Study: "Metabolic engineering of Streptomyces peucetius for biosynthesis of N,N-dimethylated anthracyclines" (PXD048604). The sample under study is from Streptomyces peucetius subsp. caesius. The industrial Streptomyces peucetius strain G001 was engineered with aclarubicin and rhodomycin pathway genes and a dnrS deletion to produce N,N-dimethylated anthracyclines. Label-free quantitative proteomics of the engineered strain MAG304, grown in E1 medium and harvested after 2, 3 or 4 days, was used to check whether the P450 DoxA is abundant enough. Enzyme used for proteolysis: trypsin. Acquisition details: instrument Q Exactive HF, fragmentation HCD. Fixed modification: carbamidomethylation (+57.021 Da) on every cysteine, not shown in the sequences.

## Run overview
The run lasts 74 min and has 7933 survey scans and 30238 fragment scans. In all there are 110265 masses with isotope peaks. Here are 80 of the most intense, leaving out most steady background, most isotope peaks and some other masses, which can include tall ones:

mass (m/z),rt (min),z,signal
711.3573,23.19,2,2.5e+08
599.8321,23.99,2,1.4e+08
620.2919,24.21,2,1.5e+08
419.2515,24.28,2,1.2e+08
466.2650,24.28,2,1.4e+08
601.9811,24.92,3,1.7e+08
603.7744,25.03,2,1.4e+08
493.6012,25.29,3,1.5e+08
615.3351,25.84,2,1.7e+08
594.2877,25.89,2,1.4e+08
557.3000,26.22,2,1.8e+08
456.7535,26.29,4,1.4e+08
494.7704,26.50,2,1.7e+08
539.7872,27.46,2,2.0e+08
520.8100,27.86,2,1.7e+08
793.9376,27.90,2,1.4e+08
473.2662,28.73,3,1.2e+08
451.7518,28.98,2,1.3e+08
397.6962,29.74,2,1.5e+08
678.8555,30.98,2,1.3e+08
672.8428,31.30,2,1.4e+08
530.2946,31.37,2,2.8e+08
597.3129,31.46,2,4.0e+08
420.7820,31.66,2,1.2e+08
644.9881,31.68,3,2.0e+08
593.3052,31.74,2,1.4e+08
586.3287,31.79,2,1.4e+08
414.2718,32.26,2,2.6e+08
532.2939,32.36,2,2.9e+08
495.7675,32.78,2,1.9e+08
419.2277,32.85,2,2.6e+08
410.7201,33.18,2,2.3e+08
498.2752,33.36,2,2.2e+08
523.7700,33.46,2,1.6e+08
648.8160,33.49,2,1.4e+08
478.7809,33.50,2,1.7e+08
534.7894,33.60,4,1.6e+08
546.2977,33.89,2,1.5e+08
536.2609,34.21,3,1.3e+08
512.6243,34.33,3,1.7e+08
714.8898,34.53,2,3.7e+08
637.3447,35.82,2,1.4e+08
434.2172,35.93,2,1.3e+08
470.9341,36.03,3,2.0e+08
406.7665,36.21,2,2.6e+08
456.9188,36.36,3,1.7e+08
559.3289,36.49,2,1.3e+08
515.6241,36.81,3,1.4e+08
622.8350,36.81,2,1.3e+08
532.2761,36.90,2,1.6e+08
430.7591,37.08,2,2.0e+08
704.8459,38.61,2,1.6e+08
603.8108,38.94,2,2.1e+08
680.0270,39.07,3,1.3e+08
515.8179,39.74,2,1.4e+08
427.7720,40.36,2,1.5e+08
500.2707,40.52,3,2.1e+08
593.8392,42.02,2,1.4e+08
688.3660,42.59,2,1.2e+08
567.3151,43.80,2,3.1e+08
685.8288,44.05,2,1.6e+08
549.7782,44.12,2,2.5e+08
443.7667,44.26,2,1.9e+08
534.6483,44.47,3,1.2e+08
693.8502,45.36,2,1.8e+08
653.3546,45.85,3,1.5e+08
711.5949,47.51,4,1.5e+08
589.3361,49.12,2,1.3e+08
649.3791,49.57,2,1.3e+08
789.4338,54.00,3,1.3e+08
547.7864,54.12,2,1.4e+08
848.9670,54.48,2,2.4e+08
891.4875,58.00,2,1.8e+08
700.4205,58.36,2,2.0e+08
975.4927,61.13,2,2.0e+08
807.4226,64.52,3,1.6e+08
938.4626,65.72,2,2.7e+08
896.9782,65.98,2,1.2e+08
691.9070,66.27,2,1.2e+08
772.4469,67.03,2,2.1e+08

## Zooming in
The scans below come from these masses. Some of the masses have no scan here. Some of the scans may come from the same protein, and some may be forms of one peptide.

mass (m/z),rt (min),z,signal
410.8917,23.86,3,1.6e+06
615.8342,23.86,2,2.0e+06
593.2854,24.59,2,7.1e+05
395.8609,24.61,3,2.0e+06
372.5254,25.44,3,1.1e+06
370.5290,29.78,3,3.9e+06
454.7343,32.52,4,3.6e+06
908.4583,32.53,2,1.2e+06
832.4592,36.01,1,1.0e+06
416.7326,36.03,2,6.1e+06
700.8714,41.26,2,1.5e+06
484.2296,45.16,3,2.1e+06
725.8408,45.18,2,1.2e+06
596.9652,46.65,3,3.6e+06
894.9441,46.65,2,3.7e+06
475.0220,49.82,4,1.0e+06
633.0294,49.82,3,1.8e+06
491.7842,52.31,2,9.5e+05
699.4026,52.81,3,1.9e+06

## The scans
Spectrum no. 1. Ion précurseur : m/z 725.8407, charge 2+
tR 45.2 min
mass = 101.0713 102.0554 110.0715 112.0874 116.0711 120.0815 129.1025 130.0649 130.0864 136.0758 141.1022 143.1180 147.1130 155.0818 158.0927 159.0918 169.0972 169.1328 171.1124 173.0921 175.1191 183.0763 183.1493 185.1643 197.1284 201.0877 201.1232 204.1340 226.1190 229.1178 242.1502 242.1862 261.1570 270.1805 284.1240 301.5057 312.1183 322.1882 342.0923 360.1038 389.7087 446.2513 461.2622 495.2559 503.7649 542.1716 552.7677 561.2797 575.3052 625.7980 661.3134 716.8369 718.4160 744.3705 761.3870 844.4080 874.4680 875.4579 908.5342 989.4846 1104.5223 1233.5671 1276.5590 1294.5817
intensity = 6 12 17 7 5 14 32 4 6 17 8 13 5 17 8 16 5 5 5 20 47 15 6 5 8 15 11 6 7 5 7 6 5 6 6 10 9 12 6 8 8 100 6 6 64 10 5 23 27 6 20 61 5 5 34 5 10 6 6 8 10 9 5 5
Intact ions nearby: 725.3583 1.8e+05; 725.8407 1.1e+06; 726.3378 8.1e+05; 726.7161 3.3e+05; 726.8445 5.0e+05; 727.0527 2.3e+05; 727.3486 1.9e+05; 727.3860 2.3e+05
Top hit: EAEDDLWNRFR
How sure: 99%
Runners-up: none close
Explained peaks:
175.12: y1
322.19: y2
389.71: y5++
446.25: y6++
503.76: y7++
561.28: y8++
625.80: y9++
661.31: y10++
201.09: b2
1276.56: b10
158.09: y1-NH3
461.26: y3-NH3
575.31: y4-NH3
761.39: y5-NH3
874.47: y6-NH3
989.48: y7-NH3
495.26: y7-NH3++
1104.52: y8-NH3
552.77: y8-NH3++
1233.57: y9-NH3
183.08: b2-H2O
312.12: b3-H2O
542.17: b5-H2O
102.06: a1
173.09: a2
716.84: parent-H2O++
201.12: DL-CO internal
229.12: DL internal
342.09: EDD-H2O internal
360.10: EDD internal
112.09: imm. R-NH3
120.08: imm. F
159.09: imm. W

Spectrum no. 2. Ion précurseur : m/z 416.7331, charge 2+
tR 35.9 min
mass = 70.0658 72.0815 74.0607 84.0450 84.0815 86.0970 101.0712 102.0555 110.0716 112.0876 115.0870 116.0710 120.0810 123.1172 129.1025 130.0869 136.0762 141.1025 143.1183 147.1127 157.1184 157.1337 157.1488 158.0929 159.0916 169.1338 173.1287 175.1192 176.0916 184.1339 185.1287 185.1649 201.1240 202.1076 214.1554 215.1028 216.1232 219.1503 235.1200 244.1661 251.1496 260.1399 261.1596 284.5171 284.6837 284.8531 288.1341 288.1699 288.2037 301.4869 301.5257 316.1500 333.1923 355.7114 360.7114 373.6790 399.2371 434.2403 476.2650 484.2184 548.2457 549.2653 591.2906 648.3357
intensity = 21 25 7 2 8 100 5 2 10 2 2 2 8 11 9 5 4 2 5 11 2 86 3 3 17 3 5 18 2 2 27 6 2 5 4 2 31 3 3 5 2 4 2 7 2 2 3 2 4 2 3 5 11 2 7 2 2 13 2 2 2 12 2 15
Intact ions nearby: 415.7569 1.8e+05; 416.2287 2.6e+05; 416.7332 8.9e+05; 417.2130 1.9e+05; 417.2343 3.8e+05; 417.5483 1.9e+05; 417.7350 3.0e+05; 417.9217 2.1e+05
Top hit: ALVDTWK
How sure: 99%
Runners-up: none close
Explained peaks:
147.11: y1
333.19: y2
434.24: y3
549.27: y4
648.34: y5
185.13: b2
129.10: y1-H2O
130.09: y1-NH3
157.13: a2
215.10: VD internal
260.14: TW-CO internal
288.13: TW internal
316.15: VDT internal
72.08: imm. V
74.06: imm. T
84.08: imm. K-NH3
86.10: imm. L/I
159.09: imm. W

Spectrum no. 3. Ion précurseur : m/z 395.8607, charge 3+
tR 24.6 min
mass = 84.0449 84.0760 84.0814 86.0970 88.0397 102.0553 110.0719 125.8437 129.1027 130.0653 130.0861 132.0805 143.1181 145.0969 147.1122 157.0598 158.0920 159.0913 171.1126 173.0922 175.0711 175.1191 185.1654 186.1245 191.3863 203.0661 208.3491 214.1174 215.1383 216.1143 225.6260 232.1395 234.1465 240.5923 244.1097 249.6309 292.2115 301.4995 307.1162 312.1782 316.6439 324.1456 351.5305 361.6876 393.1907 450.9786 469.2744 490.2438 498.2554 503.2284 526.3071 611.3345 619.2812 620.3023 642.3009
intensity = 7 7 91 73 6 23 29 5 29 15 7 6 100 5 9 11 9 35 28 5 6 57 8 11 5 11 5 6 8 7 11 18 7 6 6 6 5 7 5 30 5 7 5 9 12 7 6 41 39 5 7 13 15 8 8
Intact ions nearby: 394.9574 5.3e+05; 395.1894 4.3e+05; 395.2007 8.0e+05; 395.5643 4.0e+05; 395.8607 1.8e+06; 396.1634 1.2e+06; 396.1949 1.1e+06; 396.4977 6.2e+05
Top hit: KSDDELWHR
How sure: 95%
Runners-up: none close
Explained peaks:
175.12: y1
312.18: y2
498.26: y3
249.63: y3++
611.33: y4
158.09: y1-NH3
361.69: y5-H2O++
84.04: imm. E-H2O
84.08: imm. K-NH3
86.10: imm. L/I
88.04: imm. D
102.06: imm. E
110.07: imm. H
159.09: imm. W

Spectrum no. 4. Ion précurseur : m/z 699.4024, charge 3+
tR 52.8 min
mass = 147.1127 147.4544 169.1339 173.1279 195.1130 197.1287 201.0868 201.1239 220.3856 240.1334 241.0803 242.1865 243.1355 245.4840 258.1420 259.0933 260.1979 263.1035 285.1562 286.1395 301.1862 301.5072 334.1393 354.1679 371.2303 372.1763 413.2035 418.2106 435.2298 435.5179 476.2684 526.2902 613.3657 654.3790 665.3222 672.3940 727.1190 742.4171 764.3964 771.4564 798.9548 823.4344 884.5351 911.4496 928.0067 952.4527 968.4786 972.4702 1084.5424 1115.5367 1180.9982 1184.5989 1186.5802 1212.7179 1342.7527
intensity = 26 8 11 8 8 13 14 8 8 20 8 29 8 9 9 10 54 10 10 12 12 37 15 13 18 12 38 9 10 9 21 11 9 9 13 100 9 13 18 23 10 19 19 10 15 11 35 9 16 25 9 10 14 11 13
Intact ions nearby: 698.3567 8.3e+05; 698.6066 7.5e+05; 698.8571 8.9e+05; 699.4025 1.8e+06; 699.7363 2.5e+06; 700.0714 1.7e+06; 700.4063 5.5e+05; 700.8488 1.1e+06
Top hit: LKEELAAEAEKLVPVTDLK
How sure: 99%
Runners-up: none close
Explained peaks:
147.11: y1
260.20: y2
476.27: y4
672.39: y6
771.46: y7
884.54: y8
1212.72: y11
742.42: y14++
798.95: y15++
928.01: y17++
242.19: b2
371.23: b3
613.37: b5
1084.54: b10
654.38: y6-H2O
169.13: VP-CO internal
173.13: VT-CO internal
197.13: VP internal
201.09: AE internal
201.12: VT internal
241.08: EE-H2O internal
243.14: EL internal
259.09: EE internal
354.17: EEL-H2O internal
372.18: EEL internal
413.20: PVTD internal
526.29: PVTDL internal
Further peaks fit a co-eluting peptide: VNAFGFVETPYR (2+, m/z 700.36): b3 285.16, y5 665.32, y6 764.40, y8 968.48, y10 1186.58

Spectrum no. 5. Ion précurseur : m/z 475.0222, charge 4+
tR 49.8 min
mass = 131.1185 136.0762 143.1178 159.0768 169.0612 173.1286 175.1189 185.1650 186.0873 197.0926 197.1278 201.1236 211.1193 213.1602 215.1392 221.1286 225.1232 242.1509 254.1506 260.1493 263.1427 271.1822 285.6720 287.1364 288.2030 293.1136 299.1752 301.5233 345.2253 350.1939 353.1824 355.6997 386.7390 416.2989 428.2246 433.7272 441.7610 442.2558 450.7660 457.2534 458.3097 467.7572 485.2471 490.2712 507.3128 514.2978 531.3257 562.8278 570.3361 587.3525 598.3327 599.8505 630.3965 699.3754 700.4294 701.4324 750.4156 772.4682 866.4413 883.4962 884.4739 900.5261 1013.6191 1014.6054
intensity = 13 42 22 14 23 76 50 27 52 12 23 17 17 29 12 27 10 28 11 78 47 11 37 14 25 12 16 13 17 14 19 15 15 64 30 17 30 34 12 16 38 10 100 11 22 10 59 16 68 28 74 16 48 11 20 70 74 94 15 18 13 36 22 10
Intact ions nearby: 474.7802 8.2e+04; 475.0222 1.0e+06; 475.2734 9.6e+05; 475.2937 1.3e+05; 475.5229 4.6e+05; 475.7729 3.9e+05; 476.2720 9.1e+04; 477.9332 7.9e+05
Top hit: ARAEGLTGQLQAAVDKLR
How sure: 99%
Runners-up: none close
Explained peaks:
175.12: y1
288.20: y2
416.30: y3
531.33: y4
630.40: y5
701.43: y6
772.47: y7
386.74: y7++
900.53: y8
450.77: y8++
1013.62: y9
507.31: y9++
599.85: y11++
428.22: b4
485.25: b5
598.33: b6
699.38: b7
350.19: b7++
884.47: b9
514.30: y4-NH3
883.50: y8-NH3
441.76: y8-H2O++
442.26: y8-NH3++
562.83: y10-NH3++
211.12: b2-NH3
866.44: b9-H2O
433.73: b9-H2O++
490.27: b10-H2O++
457.25: a5
570.34: a6
159.08: TG internal
186.09: GQ internal
197.13: LT-H2O internal
215.14: LT internal
242.15: QL internal
287.14: TGQ internal

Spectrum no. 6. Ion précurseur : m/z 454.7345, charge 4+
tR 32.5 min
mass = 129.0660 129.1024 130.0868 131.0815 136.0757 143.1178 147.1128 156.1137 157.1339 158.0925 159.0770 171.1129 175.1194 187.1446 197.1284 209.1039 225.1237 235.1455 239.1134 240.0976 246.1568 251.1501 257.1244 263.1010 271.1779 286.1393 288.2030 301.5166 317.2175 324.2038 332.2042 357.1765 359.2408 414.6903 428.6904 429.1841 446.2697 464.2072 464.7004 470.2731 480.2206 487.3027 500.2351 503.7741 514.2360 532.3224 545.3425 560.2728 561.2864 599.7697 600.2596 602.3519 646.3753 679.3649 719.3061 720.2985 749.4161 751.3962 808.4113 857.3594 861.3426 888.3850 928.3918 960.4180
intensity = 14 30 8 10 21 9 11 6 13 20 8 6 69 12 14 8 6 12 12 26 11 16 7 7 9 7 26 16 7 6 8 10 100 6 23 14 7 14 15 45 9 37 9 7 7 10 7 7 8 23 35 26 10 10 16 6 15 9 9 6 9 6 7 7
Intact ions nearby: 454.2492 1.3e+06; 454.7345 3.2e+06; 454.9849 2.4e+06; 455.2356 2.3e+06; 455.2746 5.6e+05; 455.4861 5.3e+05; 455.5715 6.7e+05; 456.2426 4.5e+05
Top hit: QQVDEHHAVGDLQALR
How sure: 90%
Runners-up: none close
Explained peaks:
175.12: y1
288.20: y2
359.24: y3
487.30: y4
257.12: b2
600.26: b5
158.09: y1-NH3
271.18: y2-NH3
470.27: y4-NH3
239.11: b2-H2O
240.10: b2-NH3
719.31: b6-H2O
720.30: b6-NH3
857.36: b7-NH3
428.69: b7-H2O++
429.18: b7-NH3++
928.39: b8-NH3
464.21: b8-H2O++
464.70: b8-NH3++
514.24: b9-NH3++
599.77: b11-H2O++
143.12: AV-CO internal
171.11: AV internal
209.10: HA internal
286.14: GDL internal
357.18: DLQ internal

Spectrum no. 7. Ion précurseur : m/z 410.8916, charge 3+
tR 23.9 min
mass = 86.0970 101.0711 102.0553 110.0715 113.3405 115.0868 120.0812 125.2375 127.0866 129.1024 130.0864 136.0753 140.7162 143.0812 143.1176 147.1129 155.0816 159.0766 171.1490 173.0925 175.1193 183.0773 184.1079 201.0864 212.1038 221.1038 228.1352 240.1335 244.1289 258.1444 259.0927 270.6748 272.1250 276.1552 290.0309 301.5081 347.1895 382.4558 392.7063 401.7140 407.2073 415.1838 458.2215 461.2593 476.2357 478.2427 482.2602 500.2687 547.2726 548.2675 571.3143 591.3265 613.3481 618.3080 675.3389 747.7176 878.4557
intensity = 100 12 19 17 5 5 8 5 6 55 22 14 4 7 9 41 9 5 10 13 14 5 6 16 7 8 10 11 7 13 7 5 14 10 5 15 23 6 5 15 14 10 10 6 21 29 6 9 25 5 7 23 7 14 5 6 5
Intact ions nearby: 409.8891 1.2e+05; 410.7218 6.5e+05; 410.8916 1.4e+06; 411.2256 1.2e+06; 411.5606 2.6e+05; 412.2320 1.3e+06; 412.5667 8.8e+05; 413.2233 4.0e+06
Top hit: LKEELAAEAEK
How sure: 99%
Runners-up: none close
Explained peaks:
147.11: y1
276.16: y2
347.19: y3
476.24: y4
547.27: y5
618.31: y6
500.27: b4
613.35: b5
129.10: y1-H2O
130.09: y1-NH3
258.14: y2-H2O
458.22: y4-H2O
482.26: b4-H2O
272.13: AAE internal
86.10: imm. L/I
102.06: imm. E

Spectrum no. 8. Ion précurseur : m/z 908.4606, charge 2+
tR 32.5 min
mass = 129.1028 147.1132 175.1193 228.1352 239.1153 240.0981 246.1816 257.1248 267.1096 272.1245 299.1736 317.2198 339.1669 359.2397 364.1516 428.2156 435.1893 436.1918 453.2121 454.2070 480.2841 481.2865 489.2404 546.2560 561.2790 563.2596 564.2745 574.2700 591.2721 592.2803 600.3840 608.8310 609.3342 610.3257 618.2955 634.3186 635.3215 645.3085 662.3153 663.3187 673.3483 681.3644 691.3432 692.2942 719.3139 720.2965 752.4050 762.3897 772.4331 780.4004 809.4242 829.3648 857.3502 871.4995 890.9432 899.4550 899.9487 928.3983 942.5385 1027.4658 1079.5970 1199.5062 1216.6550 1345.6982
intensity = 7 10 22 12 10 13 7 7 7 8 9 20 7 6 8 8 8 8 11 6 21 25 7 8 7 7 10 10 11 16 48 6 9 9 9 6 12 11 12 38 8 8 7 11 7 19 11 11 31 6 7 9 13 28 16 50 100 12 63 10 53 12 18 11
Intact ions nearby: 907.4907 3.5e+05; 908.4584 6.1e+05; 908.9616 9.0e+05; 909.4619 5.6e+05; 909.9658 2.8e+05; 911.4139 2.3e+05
The same neutral mass as scan 6, in a different charge state and at about the same time. Shared peaks include that scan's b2, y1 and y3.
Top hit: QQVDEHHAVGDLQALR
How sure: 99%
Runners-up: none close
Explained peaks:
175.12: y1
359.24: y3
600.38: y5
772.43: y7
871.50: y8
942.54: y9
1079.60: y10
1216.66: y11
608.83: y11++
1345.70: y12
673.35: y12++
780.40: y14++
257.12: b2
239.12: b2-H2O
240.10: b2-NH3
339.17: b3-NH3
453.21: b4-H2O
719.31: b6-H2O
720.30: b6-NH3
857.35: b7-NH3
928.40: b8-NH3
1027.47: b9-NH3
1199.51: b11-NH3
899.46: parent-H2O++
899.95: parent-NH3++
228.14: QV internal
267.11: EH internal
272.12: VGD internal
428.22: DLQA internal
609.33: y11++ isotope

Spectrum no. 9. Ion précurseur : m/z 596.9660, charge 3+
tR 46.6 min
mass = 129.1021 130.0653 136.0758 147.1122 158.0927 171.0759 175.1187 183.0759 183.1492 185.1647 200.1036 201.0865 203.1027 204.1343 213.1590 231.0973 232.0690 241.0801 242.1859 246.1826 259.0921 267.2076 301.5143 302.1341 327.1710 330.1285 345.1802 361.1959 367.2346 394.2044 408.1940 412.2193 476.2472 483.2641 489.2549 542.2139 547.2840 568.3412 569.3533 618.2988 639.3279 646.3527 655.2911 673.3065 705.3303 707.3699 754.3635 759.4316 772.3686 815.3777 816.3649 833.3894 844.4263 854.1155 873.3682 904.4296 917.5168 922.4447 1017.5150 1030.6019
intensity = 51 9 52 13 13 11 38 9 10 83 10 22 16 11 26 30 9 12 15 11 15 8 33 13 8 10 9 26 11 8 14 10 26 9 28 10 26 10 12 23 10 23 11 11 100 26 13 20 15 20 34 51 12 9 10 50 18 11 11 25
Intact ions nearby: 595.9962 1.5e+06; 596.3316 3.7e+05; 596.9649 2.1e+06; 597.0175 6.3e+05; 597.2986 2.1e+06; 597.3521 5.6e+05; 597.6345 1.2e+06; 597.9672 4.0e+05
Top hit: LVTEAEELAQSEQWR
How sure: 99%
Runners-up: none close
Explained peaks:
175.12: y1
361.20: y2
489.25: y3
618.30: y4
705.33: y5
833.39: y6
904.43: y7
1017.52: y8
213.16: b2
772.37: b7
158.09: y1-NH3
815.38: y6-H2O
816.36: y6-NH3
408.19: y6-H2O++
754.36: b7-H2O
185.16: a2
183.08: EA-H2O internal
200.10: AQ internal
201.09: EA internal
203.10: TE-CO internal
231.10: TE internal
241.08: EE-H2O internal
259.09: EE internal
302.13: TEA internal
330.13: EAE internal
Further peaks fit a co-eluting peptide: AAVVHTGAPLLIVAGAGSGK (3+, m/z 597.02): y1 147.11, y2 204.13, y6 476.25, y7 547.28, y8 646.35, y9 759.43, b10 917.52, b11 1030.60

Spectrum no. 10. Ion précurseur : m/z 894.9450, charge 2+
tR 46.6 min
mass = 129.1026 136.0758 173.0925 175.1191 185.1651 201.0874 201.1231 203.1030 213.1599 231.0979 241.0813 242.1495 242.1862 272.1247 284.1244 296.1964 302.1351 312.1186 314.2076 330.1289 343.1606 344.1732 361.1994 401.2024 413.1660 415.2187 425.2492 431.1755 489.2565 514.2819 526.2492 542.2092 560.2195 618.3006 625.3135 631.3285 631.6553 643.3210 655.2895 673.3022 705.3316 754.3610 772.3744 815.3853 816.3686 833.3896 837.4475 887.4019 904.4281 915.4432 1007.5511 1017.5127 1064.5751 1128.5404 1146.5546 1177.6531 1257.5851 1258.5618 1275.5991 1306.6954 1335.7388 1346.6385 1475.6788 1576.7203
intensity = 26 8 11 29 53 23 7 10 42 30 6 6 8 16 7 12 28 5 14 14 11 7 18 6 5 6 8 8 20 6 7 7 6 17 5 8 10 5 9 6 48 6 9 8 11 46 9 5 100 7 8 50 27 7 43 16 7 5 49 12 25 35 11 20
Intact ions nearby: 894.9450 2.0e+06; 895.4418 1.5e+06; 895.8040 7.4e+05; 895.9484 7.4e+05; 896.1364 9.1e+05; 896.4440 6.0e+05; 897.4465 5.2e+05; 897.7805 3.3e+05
Same neutral mass as scan 9, in a different charge state and at about the same time. Shared peaks include scan 9's y1, y2, y3, y4, y5, y6, y7 and y8.
Top hit: LVTEAEELAQSEQWR
How sure: 99%
Runners-up: none close
Explained peaks:
175.12: y1
361.20: y2
489.26: y3
618.30: y4
705.33: y5
833.39: y6
904.43: y7
1017.51: y8
1146.55: y9
1275.60: y10
1346.64: y11
1475.68: y12
1576.72: y13
213.16: b2
314.21: b3
772.37: b7
344.17: y2-NH3
815.39: y6-H2O
816.37: y6-NH3
887.40: y7-NH3
1128.54: y9-H2O
1257.59: y10-H2O
1258.56: y10-NH3
296.20: b3-H2O
625.31: b6-H2O
754.36: b7-H2O
185.17: a2
173.09: EA-CO internal
201.09: EA internal
201.12: VT internal
203.10: TE-CO internal
231.10: TE internal
284.12: TEA-H2O internal
302.14: TEA internal
312.12: EAE-H2O internal
330.13: EAE internal
401.20: VTEA internal
431.18: TEAE internal

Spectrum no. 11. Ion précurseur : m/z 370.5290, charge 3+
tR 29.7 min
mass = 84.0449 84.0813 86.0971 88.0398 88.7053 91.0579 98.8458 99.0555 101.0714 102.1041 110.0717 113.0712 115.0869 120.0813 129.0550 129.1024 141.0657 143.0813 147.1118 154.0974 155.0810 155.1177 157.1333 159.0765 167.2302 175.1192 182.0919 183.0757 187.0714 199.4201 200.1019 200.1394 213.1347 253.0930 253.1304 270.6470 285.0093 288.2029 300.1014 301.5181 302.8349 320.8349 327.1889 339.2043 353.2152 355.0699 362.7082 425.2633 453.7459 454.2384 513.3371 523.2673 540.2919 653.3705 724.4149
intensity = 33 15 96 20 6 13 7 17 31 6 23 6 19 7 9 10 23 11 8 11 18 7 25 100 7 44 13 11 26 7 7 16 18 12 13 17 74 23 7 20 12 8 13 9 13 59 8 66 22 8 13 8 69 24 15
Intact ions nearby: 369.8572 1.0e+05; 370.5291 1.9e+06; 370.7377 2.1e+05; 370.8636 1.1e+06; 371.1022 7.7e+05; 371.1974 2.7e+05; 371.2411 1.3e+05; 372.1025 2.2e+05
Top hit: DAQAAIDHLR
How sure: 99%
Runners-up: none close
Explained peaks:
175.12: y1
288.20: y2
425.26: y3
213.13: y3++
540.29: y4
270.65: y4++
653.37: y5
327.19: y5++
724.41: y6
362.71: y6++
187.07: b2
523.27: y4-NH3
453.75: y8-NH3++
88.04: a1
159.08: a2
115.09: AA-CO internal
143.08: AA internal
200.10: AQ internal
253.09: DH internal
84.04: imm. Q-NH3
86.10: imm. L/I
101.07: imm. Q
110.07: imm. H

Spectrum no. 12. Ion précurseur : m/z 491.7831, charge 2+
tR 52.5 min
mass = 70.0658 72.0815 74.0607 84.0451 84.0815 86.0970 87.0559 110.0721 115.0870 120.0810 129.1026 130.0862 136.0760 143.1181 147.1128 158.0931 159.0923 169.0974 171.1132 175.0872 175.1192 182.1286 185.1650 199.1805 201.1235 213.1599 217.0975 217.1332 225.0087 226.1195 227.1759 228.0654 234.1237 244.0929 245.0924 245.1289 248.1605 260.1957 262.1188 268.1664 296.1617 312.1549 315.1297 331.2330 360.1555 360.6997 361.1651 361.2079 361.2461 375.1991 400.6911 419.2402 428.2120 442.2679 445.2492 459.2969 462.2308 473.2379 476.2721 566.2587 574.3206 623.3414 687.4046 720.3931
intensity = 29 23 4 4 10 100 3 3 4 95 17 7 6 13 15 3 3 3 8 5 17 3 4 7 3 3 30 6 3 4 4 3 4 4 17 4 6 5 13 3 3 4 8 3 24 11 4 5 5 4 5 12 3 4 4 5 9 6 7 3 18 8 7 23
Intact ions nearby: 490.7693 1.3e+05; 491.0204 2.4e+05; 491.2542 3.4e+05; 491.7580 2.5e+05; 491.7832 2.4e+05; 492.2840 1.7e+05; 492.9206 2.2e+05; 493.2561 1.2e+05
Top hit: (pyro)-QALLDQALK
How sure: 99%
Runners-up: none close
Explained peaks:
147.11: y1
260.20: y2
331.23: y3
459.30: y4
574.32: y5
687.40: y6
296.16: b3
129.10: y1-H2O
130.09: y1-NH3
442.27: y4-NH3
84.05: a1
268.17: a3
315.13: DQA internal
428.21: LDQA internal
84.08: imm. K-NH3
86.10: imm. L/I
Further peaks fit a co-eluting peptide: FNPFDLTK (2+, m/z 491.25): y2 248.16, b2 262.12, y3 361.25, y4 476.27, y5 623.34, y6 720.39

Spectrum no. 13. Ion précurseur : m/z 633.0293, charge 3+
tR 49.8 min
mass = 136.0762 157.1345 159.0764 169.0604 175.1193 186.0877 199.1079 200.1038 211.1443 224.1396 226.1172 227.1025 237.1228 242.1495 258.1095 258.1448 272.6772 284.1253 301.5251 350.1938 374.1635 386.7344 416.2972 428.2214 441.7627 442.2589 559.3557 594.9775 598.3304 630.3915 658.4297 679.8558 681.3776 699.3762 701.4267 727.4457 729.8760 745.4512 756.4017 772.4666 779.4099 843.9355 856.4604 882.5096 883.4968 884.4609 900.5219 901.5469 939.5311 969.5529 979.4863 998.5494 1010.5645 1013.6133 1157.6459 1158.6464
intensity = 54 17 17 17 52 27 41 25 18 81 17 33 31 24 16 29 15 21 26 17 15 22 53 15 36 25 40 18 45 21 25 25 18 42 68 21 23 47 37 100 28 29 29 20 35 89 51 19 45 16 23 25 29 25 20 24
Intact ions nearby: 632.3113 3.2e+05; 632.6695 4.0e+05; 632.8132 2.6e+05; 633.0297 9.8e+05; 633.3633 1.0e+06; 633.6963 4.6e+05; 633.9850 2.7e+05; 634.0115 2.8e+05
The same neutral mass as scan 5, in a different charge state and at about the same time. Recurring here: scan 5's y1, y3, y5, y6, y7, y7++, y8 and y9.
Top hit: ARAEGLTGQLQAAVDKLR
How sure: 99%
Runners-up: none close
Explained peaks:
175.12: y1
416.30: y3
630.39: y5
701.43: y6
772.47: y7
386.73: y7++
900.52: y8
1013.61: y9
428.22: b4
598.33: b6
699.38: b7
350.19: b7++
756.40: b8
884.46: b9
882.51: y8-H2O
883.50: y8-NH3
441.76: y8-H2O++
442.26: y8-NH3++
681.38: b7-H2O
856.46: a9
159.08: TG internal
186.09: GQ internal
200.10: QA internal
242.15: QL internal
258.11: AEG internal

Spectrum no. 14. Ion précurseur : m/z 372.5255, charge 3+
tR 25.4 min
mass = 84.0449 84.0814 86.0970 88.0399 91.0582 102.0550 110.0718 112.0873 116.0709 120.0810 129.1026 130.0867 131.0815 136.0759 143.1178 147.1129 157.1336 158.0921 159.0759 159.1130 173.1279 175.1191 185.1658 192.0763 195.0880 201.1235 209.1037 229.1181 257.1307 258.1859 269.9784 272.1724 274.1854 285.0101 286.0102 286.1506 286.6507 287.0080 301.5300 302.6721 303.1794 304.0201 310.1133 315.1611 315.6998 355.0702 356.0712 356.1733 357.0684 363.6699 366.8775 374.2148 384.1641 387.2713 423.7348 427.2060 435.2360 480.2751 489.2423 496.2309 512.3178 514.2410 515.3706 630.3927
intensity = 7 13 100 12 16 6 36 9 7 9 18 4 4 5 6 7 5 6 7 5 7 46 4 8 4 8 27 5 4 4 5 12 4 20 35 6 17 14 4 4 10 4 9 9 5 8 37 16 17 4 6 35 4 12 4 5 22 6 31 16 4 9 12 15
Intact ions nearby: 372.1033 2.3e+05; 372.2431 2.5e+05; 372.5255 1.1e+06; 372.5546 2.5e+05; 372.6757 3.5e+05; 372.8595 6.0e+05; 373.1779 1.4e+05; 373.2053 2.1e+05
Top hit: AHFASLDAQR
How sure: 99%
Runners-up: none close
Explained peaks:
175.12: y1
303.18: y2
374.21: y3
489.24: y4
209.10: b2
356.17: b3
427.21: b4
514.24: b5
158.09: y1-NH3
286.15: y2-NH3
496.23: b5-H2O
131.08: AS-CO internal
159.08: AS internal
173.13: SL-CO internal
201.12: SL internal
229.12: LD internal
84.04: imm. Q-NH3
86.10: imm. L/I
88.04: imm. D
110.07: imm. H
112.09: imm. R-NH3
120.08: imm. F

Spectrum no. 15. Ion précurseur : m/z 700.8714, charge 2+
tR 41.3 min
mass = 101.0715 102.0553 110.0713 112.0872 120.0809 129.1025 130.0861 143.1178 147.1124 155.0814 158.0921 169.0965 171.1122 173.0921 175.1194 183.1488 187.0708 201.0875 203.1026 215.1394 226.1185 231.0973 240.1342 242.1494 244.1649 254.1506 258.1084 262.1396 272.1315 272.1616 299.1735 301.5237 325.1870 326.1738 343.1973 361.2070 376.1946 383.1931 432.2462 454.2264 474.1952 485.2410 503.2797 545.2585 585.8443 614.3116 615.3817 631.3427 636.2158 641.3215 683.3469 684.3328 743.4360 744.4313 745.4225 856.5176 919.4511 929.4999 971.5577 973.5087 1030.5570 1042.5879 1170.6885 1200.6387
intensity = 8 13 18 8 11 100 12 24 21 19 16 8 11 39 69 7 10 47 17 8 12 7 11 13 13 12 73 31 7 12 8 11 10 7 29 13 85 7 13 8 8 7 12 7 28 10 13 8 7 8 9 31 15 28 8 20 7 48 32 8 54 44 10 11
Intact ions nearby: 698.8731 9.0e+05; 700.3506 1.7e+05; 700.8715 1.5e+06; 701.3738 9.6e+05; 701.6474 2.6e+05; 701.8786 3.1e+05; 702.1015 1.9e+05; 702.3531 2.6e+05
Top hit: AEGLTGQLQAAVDK
How sure: 99%
Runners-up: none close
Explained peaks:
147.11: y1
262.14: y2
361.21: y3
432.25: y4
503.28: y5
631.34: y6
744.43: y7
929.50: y9
1030.56: y10
1200.64: y12
201.09: b2
258.11: b3
129.10: y1-H2O
130.09: y1-NH3
343.20: y3-H2O
614.31: y6-NH3
454.23: b5-H2O
173.09: a2
242.15: AAV internal
254.15: GLT-H2O internal
272.16: GLT internal
299.17: GQL internal
101.07: imm. Q
102.06: imm. E

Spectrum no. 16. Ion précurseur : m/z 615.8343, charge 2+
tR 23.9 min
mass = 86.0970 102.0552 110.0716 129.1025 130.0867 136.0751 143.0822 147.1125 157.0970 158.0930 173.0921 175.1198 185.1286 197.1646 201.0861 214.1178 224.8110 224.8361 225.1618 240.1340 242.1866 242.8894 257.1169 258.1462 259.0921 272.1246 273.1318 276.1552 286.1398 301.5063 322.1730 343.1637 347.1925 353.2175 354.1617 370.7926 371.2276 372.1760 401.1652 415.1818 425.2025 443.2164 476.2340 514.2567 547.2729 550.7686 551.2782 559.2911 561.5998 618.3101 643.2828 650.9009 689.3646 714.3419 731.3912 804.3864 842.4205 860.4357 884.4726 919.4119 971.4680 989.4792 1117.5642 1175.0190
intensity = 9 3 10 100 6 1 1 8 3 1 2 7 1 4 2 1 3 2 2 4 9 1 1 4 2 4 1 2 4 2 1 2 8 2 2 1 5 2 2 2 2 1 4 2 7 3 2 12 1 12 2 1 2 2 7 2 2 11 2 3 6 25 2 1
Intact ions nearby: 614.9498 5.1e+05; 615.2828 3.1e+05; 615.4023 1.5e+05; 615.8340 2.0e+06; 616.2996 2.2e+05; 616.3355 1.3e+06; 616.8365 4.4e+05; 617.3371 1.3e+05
The same neutral mass as scan 7, in a different charge state and at about the same time. Shared peaks include scan 7's y1, y2, y3, y4, y5 and y6.
Top hit: LKEELAAEAEK
How sure: 99%
Runners-up: none close
Explained peaks:
147.11: y1
276.16: y2
347.19: y3
476.23: y4
547.27: y5
618.31: y6
731.39: y7
860.44: y8
989.48: y9
1117.56: y10
559.29: y10++
242.19: b2
371.23: b3
884.47: b8
129.10: y1-H2O
130.09: y1-NH3
258.15: y2-H2O
842.42: y8-H2O
971.47: y9-H2O
225.16: b2-NH3
353.22: b3-H2O
143.08: AA internal
173.09: AE-CO internal
185.13: LA internal
201.09: AE internal
259.09: EE internal
272.12: AAE internal
343.16: AAEA internal
372.18: EEL internal
401.17: AEAE internal
443.22: EELA internal
86.10: imm. L/I
102.06: imm. E

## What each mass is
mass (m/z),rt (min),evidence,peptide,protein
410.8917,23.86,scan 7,LKEELAAEAEK,DUF349 domain-containing protein (A0ABY6I2P8)
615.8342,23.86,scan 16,LKEELAAEAEK,DUF349 domain-containing protein (A0ABY6I2P8)
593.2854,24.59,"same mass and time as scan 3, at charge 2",KSDDELWHR,DUF349 domain-containing protein (A0ABY6I2P8)
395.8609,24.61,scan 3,KSDDELWHR,DUF349 domain-containing protein (A0ABY6I2P8)
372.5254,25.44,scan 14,AHFASLDAQR,DUF349 domain-containing protein (A0ABY6I2P8)
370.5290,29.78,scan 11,DAQAAIDHLR,DUF349 domain-containing protein (A0ABY6I2P8)
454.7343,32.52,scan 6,QQVDEHHAVGDLQALR,DUF349 domain-containing protein (A0ABY6I2P8)
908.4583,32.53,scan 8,QQVDEHHAVGDLQALR,DUF349 domain-containing protein (A0ABY6I2P8)
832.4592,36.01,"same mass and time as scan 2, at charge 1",ALVDTWK,DUF349 domain-containing protein (A0ABY6I2P8)
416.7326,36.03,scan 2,ALVDTWK,DUF349 domain-containing protein (A0ABY6I2P8)
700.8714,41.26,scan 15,AEGLTGQLQAAVDK,DUF349 domain-containing protein (A0ABY6I2P8)
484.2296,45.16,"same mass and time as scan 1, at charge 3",EAEDDLWNRFR,DUF349 domain-containing protein (A0ABY6I2P8)
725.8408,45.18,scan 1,EAEDDLWNRFR,DUF349 domain-containing protein (A0ABY6I2P8)
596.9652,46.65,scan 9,LVTEAEELAQSEQWR,DUF349 domain-containing protein (A0ABY6I2P8)
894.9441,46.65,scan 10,LVTEAEELAQSEQWR,DUF349 domain-containing protein (A0ABY6I2P8)
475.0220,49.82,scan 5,ARAEGLTGQLQAAVDKLR,DUF349 domain-containing protein (A0ABY6I2P8)
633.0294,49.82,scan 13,ARAEGLTGQLQAAVDKLR,DUF349 domain-containing protein (A0ABY6I2P8)
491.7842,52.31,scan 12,(pyro)-QALLDQALK,DUF349 domain-containing protein (A0ABY6I2P8)
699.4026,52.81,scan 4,LKEELAAEAEKLVPVTDLK,DUF349 domain-containing protein (A0ABY6I2P8)

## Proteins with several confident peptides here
- Scans 1, 2, 3, 4, 5, 6, 7, 8, 9, 10, 11, 12, 13, 14, 15 and 16: 12 peptides of DUF349 domain-containing protein (OGH68_06205, A0ABY6I2P8). These scans cover residues 68-93, 128-142, 150-156, 164-172, 186-195, 241-251, 278-296, 351-368 and 394-402 of its 409 residues.